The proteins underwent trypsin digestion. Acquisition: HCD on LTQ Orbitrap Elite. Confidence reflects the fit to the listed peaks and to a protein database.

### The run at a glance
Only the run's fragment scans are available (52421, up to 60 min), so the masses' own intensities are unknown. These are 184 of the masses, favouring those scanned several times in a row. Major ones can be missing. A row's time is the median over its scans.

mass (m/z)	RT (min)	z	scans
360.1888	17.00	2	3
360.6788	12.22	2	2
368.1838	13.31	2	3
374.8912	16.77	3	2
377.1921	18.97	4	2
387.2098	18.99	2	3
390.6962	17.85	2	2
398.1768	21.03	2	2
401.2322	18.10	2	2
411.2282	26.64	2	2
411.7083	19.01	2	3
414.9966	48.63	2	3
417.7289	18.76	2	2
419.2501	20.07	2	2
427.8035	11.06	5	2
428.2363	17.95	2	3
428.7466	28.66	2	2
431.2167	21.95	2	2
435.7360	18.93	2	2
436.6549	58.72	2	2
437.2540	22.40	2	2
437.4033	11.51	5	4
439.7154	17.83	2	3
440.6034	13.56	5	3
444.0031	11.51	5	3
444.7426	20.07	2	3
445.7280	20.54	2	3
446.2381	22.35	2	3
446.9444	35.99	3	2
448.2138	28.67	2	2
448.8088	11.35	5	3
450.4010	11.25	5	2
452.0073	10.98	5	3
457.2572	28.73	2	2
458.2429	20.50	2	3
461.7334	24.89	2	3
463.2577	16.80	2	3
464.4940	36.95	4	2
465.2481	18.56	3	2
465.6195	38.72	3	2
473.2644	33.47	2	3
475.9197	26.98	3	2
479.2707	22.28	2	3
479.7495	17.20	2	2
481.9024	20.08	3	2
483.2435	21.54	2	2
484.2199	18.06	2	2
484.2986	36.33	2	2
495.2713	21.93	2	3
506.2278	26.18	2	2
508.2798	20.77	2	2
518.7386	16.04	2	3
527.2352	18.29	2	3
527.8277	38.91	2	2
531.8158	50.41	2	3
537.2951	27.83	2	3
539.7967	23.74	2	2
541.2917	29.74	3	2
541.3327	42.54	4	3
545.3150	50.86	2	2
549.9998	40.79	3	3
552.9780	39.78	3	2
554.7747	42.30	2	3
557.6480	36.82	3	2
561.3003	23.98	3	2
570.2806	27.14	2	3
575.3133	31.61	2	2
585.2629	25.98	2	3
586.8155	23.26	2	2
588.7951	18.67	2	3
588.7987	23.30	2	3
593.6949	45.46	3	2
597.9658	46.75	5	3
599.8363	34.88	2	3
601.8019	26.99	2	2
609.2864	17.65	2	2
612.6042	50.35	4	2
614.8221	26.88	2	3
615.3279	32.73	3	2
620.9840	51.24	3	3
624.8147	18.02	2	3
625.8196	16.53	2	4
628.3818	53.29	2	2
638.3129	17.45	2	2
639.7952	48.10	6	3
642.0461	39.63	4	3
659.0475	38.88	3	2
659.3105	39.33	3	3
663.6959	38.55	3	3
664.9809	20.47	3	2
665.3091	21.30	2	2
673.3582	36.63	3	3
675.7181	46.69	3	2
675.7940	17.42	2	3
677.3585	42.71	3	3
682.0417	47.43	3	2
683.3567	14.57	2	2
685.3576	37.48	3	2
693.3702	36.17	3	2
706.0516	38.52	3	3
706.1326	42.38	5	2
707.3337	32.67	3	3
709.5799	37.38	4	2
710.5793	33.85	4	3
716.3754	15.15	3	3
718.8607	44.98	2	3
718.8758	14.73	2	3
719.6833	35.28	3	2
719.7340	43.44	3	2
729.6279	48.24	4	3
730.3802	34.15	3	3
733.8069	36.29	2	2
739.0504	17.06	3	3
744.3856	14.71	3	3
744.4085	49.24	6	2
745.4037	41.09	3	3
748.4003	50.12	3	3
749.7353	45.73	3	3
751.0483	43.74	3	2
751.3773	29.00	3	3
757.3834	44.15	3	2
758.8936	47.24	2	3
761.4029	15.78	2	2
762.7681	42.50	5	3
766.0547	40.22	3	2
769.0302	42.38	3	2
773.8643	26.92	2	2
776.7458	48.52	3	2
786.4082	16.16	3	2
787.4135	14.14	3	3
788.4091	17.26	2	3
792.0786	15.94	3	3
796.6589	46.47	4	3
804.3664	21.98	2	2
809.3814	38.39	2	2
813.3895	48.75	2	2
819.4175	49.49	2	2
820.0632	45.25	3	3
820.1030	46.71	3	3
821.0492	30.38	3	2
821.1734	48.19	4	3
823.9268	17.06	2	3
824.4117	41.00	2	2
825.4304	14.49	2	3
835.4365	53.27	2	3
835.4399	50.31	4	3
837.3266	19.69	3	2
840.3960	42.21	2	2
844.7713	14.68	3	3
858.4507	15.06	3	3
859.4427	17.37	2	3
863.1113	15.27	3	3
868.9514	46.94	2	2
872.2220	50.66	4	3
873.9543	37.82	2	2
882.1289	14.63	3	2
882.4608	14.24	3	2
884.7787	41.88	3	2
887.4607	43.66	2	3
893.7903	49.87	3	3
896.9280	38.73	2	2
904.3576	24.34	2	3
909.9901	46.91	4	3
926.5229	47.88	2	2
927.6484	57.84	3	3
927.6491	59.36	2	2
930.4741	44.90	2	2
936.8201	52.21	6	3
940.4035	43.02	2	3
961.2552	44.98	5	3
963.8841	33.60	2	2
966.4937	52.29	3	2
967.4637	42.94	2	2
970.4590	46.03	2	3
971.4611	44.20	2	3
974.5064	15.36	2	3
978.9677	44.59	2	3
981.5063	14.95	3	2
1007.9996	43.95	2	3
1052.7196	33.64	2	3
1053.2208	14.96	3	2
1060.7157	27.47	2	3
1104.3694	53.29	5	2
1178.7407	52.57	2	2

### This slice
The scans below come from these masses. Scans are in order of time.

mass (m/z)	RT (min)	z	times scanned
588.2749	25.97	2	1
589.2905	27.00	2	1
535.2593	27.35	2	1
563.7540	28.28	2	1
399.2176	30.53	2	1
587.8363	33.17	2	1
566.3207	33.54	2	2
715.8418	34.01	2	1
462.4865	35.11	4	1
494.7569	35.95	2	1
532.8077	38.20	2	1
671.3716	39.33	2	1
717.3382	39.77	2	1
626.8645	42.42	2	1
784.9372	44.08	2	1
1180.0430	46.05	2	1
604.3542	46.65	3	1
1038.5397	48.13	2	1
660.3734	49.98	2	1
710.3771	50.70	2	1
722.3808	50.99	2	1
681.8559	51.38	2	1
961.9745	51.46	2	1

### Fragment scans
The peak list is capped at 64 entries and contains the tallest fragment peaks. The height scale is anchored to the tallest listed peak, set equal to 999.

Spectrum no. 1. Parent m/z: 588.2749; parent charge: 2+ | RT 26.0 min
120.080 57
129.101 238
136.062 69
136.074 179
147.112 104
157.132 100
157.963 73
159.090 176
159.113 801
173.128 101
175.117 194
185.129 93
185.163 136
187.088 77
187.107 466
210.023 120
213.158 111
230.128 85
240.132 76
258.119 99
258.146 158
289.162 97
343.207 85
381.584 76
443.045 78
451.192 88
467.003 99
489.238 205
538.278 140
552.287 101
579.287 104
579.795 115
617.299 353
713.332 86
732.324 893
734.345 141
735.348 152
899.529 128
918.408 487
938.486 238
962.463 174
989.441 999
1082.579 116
Fragment assignments:
175.12 y1
289.16 y2
489.24 y4
617.30 y5
732.32 y6
918.41 y7
989.44 y8
187.11 b2
258.15 b3
451.19 y7-NH3^2+
240.13 b3-H2O
159.11 a2
159.09 immonium W
Proposed sequence: SVAWDQAENR, 0.99

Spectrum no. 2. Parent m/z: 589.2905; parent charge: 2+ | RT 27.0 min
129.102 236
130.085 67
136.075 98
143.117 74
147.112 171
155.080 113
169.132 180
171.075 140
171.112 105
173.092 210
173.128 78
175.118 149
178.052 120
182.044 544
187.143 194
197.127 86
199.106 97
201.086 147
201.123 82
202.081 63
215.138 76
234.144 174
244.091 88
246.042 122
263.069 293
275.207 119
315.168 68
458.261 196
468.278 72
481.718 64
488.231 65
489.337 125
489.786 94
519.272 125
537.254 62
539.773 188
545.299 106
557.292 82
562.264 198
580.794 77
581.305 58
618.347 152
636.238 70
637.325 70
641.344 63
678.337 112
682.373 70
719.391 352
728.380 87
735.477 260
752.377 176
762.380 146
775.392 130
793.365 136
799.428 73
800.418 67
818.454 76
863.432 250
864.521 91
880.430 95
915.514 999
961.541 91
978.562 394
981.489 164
Fragment assignments:
147.11 y1
234.14 y2
519.27 y5
618.35 y6
719.39 y7
818.45 y8
915.51 y9
458.26 y9^2+
263.07 b2
129.10 y1-H2O
130.09 y1-NH3
557.29 precursor-CH4SO^2+
468.28 internal-PVTVA
Proposed sequence: DM[+15.9949]PVTVAVDSK, 0.99

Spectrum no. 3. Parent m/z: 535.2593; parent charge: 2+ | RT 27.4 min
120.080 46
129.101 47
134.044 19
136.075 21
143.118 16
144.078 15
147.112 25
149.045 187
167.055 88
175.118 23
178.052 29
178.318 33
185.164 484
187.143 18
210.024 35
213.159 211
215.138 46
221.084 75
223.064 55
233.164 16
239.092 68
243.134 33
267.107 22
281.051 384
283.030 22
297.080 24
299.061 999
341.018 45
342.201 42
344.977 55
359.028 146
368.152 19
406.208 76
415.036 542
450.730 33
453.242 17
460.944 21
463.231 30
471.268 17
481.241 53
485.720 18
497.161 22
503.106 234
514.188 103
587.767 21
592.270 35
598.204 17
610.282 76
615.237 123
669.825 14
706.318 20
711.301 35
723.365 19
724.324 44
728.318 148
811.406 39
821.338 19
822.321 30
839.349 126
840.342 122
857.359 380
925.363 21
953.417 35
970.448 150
Fragment assignments:
134.04 y1
514.19 y4
615.24 y5
728.32 y6
857.36 y7
970.45 y8
485.72 y8^2+
213.16 b2
342.20 b3
497.16 y4-NH3
598.20 y5-NH3
711.30 y6-NH3
839.35 y7-H2O
840.34 y7-NH3
953.42 y8-NH3
185.16 a2
481.24 internal-ELTH
Proposed sequence: VLELTHEND, 0.99

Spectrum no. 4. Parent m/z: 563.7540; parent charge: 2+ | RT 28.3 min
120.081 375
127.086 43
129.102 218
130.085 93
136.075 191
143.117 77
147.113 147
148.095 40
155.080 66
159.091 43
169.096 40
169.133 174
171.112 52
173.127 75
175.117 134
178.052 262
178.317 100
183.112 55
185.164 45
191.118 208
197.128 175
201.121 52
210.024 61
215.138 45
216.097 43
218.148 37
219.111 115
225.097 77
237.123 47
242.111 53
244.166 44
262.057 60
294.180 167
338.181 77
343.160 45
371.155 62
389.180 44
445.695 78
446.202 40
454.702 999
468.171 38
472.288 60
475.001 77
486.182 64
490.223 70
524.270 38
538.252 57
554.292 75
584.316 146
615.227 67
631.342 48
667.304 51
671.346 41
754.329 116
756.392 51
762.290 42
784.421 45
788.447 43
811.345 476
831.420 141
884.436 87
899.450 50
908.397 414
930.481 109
Fragment assignments:
147.11 y1
294.18 y2
538.25 y4
754.33 y6
811.35 y7
908.40 y8
454.70 y8^2+
490.22 y9^2+
219.11 b2
129.10 y1-H2O
130.09 y1-NH3
445.70 y8-H2O^2+
191.12 a2
127.09 internal-PG-CO
155.08 internal-PG
169.10 internal-AP
242.11 internal-PGS
371.16 internal-PGSE
486.18 internal-PGSED
615.23 internal-PGSEDE
120.08 immonium F
Proposed sequence: FAPGSEDEFK, 0.99

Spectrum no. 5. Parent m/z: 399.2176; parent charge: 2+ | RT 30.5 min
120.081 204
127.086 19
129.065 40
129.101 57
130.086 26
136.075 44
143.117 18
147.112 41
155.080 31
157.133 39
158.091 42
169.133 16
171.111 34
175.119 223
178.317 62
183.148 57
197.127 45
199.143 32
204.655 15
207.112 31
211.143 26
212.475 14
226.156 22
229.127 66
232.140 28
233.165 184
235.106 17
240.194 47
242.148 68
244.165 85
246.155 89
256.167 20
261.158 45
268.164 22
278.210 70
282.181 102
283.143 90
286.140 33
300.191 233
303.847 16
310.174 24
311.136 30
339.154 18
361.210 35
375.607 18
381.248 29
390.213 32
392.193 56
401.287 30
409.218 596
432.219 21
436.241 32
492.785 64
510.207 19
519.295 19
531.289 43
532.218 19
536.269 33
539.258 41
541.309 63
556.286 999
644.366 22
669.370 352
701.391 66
Fragment assignments:
175.12 y1
246.16 y2
409.22 y3
556.29 y4
669.37 y5
129.07 b2
242.15 b3
158.09 y1-NH3
229.13 y2-NH3
392.19 y3-NH3
539.26 y4-NH3
390.21 precursor-H2O^2+
207.11 internal-YA-CO
233.17 internal-LF-CO
235.11 internal-YA
261.16 internal-LF
283.14 internal-FY-CO
311.14 internal-FY
120.08 immonium F
136.08 immonium Y
Proposed sequence: GALFYAR, 0.98

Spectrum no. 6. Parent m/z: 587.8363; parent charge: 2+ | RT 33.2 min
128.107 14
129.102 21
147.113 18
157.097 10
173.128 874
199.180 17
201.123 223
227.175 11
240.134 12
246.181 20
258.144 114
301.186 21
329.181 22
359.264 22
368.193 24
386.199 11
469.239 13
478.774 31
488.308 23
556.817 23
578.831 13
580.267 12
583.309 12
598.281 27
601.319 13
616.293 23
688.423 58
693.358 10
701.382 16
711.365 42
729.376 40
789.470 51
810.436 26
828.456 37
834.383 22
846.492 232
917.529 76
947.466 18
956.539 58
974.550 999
Fragment assignments:
147.11 y1
246.18 y2
359.26 y3
488.31 y4
688.42 y6
789.47 y7
846.49 y8
917.53 y9
974.55 y10
201.12 b2
258.14 b3
329.18 b4
386.20 b5
129.10 y1-H2O
956.54 y10-H2O
478.77 y10-H2O^2+
240.13 b3-H2O
368.19 b5-H2O
469.24 b6-H2O
173.13 a2
301.19 a4
578.83 precursor-H2O^2+
157.10 internal-VG
Proposed sequence: TVGAGTVTEIVK, 0.99

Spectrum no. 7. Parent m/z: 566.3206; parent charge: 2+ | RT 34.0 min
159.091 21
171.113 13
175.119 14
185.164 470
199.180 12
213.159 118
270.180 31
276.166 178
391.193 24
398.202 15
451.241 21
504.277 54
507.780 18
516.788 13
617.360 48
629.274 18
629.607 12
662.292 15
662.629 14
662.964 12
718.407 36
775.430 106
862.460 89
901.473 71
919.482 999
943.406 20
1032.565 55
Fragment assignments:
175.12 y1
276.17 y2
391.19 y3
504.28 y4
617.36 y5
718.41 y6
775.43 y7
862.46 y8
919.48 y9
1032.57 y10
516.79 y10^2+
213.16 b2
270.18 b3
901.47 y9-H2O
451.24 y9-H2O^2+
507.78 y10-H2O^2+
185.16 a2
171.11 internal-IG
Proposed sequence: VIGSGTILDTR, 0.99

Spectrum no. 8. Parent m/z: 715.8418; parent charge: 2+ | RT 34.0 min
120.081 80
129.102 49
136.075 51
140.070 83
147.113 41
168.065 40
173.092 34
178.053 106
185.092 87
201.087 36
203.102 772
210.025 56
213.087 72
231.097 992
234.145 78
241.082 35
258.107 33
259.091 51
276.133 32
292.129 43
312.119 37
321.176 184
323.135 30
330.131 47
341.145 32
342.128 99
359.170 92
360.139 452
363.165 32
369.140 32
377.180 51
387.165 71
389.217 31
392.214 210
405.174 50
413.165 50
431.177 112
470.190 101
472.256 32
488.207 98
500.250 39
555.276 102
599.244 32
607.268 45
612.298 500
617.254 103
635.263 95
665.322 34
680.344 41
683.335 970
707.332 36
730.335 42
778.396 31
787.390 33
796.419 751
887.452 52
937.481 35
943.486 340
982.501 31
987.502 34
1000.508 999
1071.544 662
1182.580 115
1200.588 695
Fragment assignments:
147.11 y1
234.15 y2
321.18 y3
392.21 y4
555.28 y5
612.30 y6
683.34 y7
796.42 y8
943.49 y9
1000.51 y10
1071.54 y11
1200.59 y12
665.32 y13^2+
231.10 b2
360.14 b3
431.18 b4
635.26 b6
129.10 y1-H2O
982.50 y10-H2O
1182.58 y12-H2O
213.09 b2-H2O
342.13 b3-H2O
413.17 b4-H2O
470.19 b5-H2O
617.25 b6-H2O
730.34 b7-H2O
203.10 a2
607.27 a6
707.33 precursor-NH3^2+
173.09 internal-EA-CO
201.09 internal-EA
241.08 internal-EE-H2O
258.11 internal-EAG
259.09 internal-EE
276.13 internal-AGF
292.13 internal-AGY
312.12 internal-EEA-H2O
330.13 internal-EEA
363.17 internal-AGYA
389.22 internal-AGFI
405.17 internal-EAGF
120.08 immonium F
136.08 immonium Y
Proposed sequence: TEEAGFIAGYASSK, 0.99

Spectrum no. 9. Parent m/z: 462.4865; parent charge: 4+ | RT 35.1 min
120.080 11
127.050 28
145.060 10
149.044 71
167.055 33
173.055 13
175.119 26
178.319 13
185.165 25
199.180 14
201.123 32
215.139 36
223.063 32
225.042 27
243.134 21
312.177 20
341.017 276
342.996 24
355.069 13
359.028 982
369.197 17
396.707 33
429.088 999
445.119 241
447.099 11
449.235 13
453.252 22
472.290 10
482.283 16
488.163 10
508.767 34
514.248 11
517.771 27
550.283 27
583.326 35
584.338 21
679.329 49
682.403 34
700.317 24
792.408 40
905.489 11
Fragment assignments:
175.12 y1
312.18 y2
449.24 y3
550.28 y4
679.33 y5
792.41 y6
396.71 y6^2+
905.49 y7
453.25 y7^2+
517.77 y8^2+
514.25 b5
700.32 b7
508.77 y8-H2O^2+
185.17 a2
Proposed sequence: VLGDEADIEIIETHHR, 0.90

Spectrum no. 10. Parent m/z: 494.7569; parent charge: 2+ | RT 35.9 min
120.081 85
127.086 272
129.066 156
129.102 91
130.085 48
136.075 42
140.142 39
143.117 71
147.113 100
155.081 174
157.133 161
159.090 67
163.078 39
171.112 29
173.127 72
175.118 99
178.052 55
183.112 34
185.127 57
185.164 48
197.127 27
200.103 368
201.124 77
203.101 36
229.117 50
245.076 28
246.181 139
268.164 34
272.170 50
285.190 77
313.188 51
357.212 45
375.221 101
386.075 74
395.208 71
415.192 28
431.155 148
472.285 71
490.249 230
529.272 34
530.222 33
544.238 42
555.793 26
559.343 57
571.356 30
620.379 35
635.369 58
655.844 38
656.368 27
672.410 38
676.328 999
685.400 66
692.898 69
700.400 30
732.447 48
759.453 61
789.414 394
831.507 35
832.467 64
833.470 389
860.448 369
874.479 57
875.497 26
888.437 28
Fragment assignments:
147.11 y1
246.18 y2
375.22 y3
490.25 y4
676.33 y5
789.41 y6
395.21 y6^2+
860.45 y7
129.07 b2
200.10 b3
313.19 b4
129.10 y1-H2O
130.09 y1-NH3
357.21 y3-H2O
285.19 a4
157.13 internal-AL-CO
185.13 internal-AL
201.12 internal-EV-CO
229.12 internal-EV
245.08 internal-DE
431.16 internal-WDE
530.22 internal-WDEV
544.24 internal-LWDE
159.09 immonium W
Proposed sequence: GAALWDEVK, 0.99

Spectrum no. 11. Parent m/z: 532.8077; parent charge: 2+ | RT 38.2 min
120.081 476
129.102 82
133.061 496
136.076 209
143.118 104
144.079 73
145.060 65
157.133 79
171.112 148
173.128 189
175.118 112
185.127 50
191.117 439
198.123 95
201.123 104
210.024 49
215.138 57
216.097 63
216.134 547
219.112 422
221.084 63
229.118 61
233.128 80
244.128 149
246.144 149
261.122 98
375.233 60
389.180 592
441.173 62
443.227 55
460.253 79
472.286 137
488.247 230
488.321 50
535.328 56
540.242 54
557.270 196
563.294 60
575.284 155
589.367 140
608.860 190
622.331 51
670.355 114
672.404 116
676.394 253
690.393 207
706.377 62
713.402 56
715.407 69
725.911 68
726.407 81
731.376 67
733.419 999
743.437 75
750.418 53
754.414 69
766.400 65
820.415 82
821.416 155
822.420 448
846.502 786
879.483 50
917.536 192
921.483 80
Fragment assignments:
175.12 y1
375.23 y3
488.32 y4
589.37 y5
676.39 y6
733.42 y7
846.50 y8
917.54 y9
219.11 b2
715.41 y7-H2O
191.12 a2
120.08 immonium F
Proposed sequence: FALGSTITVR, 0.99

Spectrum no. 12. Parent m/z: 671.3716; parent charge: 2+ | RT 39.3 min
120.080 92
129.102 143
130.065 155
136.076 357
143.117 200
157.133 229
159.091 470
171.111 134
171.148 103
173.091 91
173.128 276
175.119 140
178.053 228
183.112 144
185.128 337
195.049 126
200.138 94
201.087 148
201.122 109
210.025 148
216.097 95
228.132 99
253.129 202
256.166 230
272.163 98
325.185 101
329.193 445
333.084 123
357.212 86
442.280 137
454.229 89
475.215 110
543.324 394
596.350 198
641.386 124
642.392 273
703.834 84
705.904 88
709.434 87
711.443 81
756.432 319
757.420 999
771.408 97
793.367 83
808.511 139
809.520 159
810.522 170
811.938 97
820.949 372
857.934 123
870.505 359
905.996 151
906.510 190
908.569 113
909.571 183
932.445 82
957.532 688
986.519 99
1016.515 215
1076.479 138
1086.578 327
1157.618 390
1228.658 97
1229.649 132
Fragment assignments:
175.12 y1
329.19 y3
442.28 y4
543.32 y5
642.39 y6
757.42 y7
870.51 y8
957.53 y9
1086.58 y10
1157.62 y11
1228.66 y12
185.13 b2
256.17 b3
454.23 b5-H2O
157.13 a2
173.09 internal-AE-CO
173.13 internal-SI-CO
183.11 internal-SI-H2O
201.09 internal-AE
201.12 internal-SI
Proposed sequence: LAAESIDVTLPGR, 0.99

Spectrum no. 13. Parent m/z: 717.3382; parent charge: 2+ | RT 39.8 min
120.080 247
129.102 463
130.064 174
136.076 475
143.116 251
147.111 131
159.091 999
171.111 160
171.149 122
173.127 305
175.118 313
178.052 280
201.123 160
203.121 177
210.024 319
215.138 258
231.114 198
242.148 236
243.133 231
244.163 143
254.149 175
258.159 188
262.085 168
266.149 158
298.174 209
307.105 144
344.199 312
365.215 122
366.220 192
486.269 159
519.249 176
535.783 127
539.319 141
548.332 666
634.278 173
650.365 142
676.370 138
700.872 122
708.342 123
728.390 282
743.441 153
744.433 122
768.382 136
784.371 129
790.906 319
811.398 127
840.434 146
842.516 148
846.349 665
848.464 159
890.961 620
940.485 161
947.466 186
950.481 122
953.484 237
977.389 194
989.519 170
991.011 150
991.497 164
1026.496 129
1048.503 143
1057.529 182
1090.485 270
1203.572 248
Fragment assignments:
175.12 y1
519.25 y5
634.28 y6
846.35 y8
977.39 y9
1090.49 y10
1203.57 y11
231.11 b2
344.20 b3
203.12 a2
708.34 precursor-H2O^2+
Proposed sequence: MVLIMPDN[+0.9840]GSAER, 0.99

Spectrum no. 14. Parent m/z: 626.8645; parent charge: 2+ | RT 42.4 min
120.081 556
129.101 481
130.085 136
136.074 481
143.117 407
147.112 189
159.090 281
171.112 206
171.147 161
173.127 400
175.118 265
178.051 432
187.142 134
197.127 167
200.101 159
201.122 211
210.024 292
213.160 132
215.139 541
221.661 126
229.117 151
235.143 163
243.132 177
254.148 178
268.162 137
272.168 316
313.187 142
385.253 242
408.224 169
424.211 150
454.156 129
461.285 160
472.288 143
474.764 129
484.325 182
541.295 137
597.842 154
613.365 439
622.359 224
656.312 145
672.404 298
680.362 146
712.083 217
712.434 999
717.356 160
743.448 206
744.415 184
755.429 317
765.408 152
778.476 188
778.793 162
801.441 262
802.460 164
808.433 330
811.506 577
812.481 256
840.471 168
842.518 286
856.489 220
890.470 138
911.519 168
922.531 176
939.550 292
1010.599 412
Fragment assignments:
175.12 y1
272.17 y2
385.25 y3
484.33 y4
613.37 y5
712.43 y6
811.51 y7
939.55 y8
1010.60 y9
243.13 b2
541.30 b5
922.53 y8-NH3
461.29 y8-H2O^2+
424.21 b4-H2O
622.36 b6-H2O
215.14 a2
313.19 internal-LAQ
Proposed sequence: ELAQVVEVLPR, 0.99

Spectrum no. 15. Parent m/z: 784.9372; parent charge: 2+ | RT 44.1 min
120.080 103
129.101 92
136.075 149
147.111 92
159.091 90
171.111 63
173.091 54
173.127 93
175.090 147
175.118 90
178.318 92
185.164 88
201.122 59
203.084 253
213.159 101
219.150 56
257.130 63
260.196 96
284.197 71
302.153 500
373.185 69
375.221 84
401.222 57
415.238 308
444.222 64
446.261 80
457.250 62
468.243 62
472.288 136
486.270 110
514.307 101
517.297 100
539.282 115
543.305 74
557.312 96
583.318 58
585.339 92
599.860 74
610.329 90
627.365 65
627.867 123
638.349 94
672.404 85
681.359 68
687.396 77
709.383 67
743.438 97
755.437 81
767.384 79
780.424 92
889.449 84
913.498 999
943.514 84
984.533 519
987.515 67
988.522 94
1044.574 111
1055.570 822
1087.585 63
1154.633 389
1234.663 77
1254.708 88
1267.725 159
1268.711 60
Fragment assignments:
147.11 y1
375.22 y3
446.26 y4
517.30 y5
687.40 y7
913.50 y9
457.25 y9^2+
984.53 y10
1055.57 y11
1154.63 y12
1267.73 y13
203.08 b2
302.15 b3
415.24 b4
514.31 b5
585.34 b6
129.10 y1-H2O
175.09 a2
171.11 internal-VA
185.16 internal-VL-CO
213.16 internal-VL
284.20 internal-LVA
468.24 internal-PEGIA
539.28 internal-PEGIAA
Proposed sequence: AMVLVAAPEGIAAVEK, 0.99

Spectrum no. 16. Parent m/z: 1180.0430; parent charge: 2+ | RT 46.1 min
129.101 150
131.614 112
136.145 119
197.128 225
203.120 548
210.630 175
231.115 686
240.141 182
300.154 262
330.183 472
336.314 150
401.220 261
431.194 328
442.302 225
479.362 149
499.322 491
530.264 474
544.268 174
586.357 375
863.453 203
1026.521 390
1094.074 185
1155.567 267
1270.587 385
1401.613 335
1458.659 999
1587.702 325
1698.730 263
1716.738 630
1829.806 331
Fragment assignments:
442.30 y4
499.32 y5
586.36 y6
863.45 y8
1026.52 y9
1155.57 y10
1270.59 y11
1401.61 y12
1458.66 y13
1587.70 y14
1716.74 y15
1829.81 y16
231.12 b2
330.18 b3
401.22 b4
530.26 b5
129.10 y1-H2O
1698.73 y15-H2O
203.12 a2
197.13 internal-PV
300.15 internal-VAE
Proposed sequence: MVVAEIEEGMDEYNYSGPVVK, 0.99

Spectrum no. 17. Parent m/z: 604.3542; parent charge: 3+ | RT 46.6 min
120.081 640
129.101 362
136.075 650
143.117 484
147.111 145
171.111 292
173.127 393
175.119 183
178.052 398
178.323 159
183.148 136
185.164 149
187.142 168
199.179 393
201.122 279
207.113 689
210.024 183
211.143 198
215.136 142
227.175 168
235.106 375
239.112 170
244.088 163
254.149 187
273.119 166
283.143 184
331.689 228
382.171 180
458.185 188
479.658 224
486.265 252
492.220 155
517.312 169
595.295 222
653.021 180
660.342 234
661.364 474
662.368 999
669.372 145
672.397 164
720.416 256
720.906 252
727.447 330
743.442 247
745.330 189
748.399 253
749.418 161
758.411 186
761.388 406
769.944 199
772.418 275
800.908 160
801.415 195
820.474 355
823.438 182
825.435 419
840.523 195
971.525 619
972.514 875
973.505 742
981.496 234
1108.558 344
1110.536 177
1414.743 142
Fragment assignments:
175.12 y1
660.34 y6
761.39 y7
971.53 y9
486.27 y9^2+
517.31 b4
727.45 b6
120.08 b2-H2O^2+
Proposed sequence: KQFLPIIPITINNSGR, 0.90

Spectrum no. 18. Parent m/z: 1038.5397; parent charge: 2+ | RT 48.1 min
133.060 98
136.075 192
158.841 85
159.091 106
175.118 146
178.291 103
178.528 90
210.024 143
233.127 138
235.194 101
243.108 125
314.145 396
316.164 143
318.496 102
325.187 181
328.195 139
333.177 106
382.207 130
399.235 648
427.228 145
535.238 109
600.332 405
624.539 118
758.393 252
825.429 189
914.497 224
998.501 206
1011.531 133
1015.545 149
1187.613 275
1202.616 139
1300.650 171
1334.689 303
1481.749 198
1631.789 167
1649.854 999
Fragment assignments:
333.18 y3
600.33 y6
758.39 y8
914.50 y10
1015.55 y11
1187.61 y13
1334.69 y14
1481.75 y15
1649.85 y17
825.43 y17^2+
314.15 b5
427.23 b6
998.50 y11-NH3
1300.65 b15-H2O
399.24 a6
243.11 internal-GGAG
316.16 internal-PAF
Proposed sequence: AGGAGIPAFFTATGVGTPVAEGK, 0.90

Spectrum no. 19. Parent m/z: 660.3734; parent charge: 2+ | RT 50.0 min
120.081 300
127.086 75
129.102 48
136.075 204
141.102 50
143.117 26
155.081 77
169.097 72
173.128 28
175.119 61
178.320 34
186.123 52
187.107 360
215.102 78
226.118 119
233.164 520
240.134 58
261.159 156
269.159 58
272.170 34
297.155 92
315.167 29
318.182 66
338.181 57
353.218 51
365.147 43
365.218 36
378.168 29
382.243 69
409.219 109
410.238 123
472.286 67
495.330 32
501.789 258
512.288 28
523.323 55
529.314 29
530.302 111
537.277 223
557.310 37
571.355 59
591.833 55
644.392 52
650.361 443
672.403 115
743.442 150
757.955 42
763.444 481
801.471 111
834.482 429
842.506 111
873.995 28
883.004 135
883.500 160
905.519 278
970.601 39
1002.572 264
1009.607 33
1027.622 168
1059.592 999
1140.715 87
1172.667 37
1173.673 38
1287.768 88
Fragment assignments:
175.12 y1
338.18 y2
409.22 y3
537.28 y4
650.36 y5
763.44 y6
834.48 y7
905.52 y8
1002.57 y9
501.79 y9^2+
1059.59 y10
530.30 y10^2+
1172.67 y11
261.16 b2
318.18 b3
557.31 b6
233.16 a2
529.31 a6
127.09 internal-GP-CO
141.10 internal-PA-CO
155.08 internal-GP
169.10 internal-PA
226.12 internal-GPA
240.13 internal-PAA
297.16 internal-GPAA
353.22 internal-PAAL
120.08 immonium F
136.08 immonium Y
1173.67 y11 iso1
Proposed sequence: FLGPAALLQAYR, 0.99

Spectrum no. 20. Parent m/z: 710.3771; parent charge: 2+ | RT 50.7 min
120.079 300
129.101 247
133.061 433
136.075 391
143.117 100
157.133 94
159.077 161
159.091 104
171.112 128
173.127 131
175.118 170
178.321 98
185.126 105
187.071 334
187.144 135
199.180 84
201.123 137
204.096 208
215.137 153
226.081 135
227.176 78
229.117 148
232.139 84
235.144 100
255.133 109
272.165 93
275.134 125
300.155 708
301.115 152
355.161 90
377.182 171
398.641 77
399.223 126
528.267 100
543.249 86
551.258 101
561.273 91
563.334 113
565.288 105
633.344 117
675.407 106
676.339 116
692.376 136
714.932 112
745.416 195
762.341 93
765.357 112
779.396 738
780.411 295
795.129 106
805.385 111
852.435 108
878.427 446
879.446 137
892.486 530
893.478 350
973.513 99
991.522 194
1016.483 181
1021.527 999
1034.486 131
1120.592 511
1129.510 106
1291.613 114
Fragment assignments:
175.12 y1
563.33 y5
692.38 y6
779.40 y7
892.49 y8
1021.53 y9
1120.59 y10
187.07 b2
300.16 b3
399.22 b4
528.27 b5
159.08 a2
272.17 a3
143.12 internal-AV-CO
157.13 internal-AL-CO
171.11 internal-AV
173.13 internal-LS-CO
185.13 internal-AL
201.12 internal-LS
229.12 internal-VE
120.08 immonium F
Proposed sequence: DALVELSEFAVAR, 0.99

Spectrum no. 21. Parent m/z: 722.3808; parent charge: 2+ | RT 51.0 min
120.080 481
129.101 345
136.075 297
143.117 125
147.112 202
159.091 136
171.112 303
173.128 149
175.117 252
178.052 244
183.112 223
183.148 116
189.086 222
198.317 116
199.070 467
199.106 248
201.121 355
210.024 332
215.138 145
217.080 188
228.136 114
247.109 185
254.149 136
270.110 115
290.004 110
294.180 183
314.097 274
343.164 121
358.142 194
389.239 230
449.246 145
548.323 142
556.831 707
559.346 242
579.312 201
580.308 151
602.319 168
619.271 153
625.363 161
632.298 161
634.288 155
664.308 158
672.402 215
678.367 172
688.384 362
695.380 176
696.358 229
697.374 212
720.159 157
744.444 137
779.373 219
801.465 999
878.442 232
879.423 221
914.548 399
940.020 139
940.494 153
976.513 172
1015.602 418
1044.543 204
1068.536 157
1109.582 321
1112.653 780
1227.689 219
Fragment assignments:
147.11 y1
389.24 y3
559.35 y5
688.38 y6
801.47 y7
914.55 y8
1015.60 y9
1112.65 y10
556.83 y10^2+
1227.69 y11
217.08 b2
129.10 y1-H2O
548.32 y10-NH3^2+
199.07 b2-H2O
314.10 b3-H2O
189.09 a2
Proposed sequence: DTDPTILEAVLEK, 0.99

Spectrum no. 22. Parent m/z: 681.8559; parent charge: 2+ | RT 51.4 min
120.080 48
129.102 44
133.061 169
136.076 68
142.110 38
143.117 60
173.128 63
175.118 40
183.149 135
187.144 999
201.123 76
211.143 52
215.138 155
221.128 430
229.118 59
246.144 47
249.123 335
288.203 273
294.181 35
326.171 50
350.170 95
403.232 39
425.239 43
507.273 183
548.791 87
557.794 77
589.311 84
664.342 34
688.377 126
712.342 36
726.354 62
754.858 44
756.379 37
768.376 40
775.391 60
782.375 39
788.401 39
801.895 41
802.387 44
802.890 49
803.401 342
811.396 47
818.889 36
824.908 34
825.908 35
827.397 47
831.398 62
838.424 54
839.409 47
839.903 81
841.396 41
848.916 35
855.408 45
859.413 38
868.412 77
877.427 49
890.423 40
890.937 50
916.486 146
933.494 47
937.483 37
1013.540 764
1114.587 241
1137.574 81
Fragment assignments:
175.12 y1
288.20 y2
403.23 y3
589.31 y4
688.38 y5
803.40 y6
916.49 y7
1013.54 y8
507.27 y8^2+
1114.59 y9
557.79 y9^2+
249.12 b2
350.17 b3
548.79 y9-H2O^2+
221.13 a2
183.15 internal-PI-CO
201.12 internal-ID-CO
211.14 internal-PI
229.12 internal-ID
326.17 internal-PID
425.24 internal-PIDV
120.08 immonium F
Proposed sequence: TFTPIDVWDLR, 0.99

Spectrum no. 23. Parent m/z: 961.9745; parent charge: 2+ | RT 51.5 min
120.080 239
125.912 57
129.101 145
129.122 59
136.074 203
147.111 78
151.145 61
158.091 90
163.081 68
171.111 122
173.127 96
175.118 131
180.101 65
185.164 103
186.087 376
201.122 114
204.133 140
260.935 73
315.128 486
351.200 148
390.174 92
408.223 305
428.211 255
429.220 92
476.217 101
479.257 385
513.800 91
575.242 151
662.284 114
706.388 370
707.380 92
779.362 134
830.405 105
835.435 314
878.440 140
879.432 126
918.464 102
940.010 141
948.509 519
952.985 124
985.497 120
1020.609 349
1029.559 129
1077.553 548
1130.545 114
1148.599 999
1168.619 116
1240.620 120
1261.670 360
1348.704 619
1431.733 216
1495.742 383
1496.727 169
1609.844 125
Fragment assignments:
147.11 y1
204.13 y2
351.20 y3
408.22 y4
479.26 y5
706.39 y8
835.44 y9
948.51 y10
1077.55 y11
1148.60 y12
1261.67 y13
1348.70 y14
1495.74 y15
186.09 b2
315.13 b3
428.21 b4
575.24 b5
662.28 b6
129.10 y1-H2O
1431.73 y15-CH4SO
158.09 a2
952.99 precursor-H2O^2+
171.11 internal-GI
173.13 internal-SL-CO
201.12 internal-SL
120.08 immonium F
Proposed sequence: NAELM[+15.9949]SLAEIEGGIAGFGK, 0.99

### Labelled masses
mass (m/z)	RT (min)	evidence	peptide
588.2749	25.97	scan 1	SVAWDQAENR
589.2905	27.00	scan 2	DM[+15.9949]PVTVAVDSK
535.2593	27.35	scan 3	VLELTHEND
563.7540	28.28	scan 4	FAPGSEDEFK
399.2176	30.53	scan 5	GALFYAR
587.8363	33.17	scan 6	TVGAGTVTEIVK
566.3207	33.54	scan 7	VIGSGTILDTR
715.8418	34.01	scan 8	TEEAGFIAGYASSK
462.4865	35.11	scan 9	VLGDEADIEIIETHHR
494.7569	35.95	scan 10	GAALWDEVK
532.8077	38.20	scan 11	FALGSTITVR
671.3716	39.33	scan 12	LAAESIDVTLPGR
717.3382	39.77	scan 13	MVLIMPDN[+0.9840]GSAER
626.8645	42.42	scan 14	ELAQVVEVLPR
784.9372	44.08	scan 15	AMVLVAAPEGIAAVEK
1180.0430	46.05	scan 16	MVVAEIEEGMDEYNYSGPVVK
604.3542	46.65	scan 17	KQFLPIIPITINNSGR
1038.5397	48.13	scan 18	AGGAGIPAFFTATGVGTPVAEGK
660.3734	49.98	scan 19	FLGPAALLQAYR
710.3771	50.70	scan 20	DALVELSEFAVAR
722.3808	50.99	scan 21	DTDPTILEAVLEK
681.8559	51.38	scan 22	TFTPIDVWDLR
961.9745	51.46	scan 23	NAELM[+15.9949]SLAEIEGGIAGFGK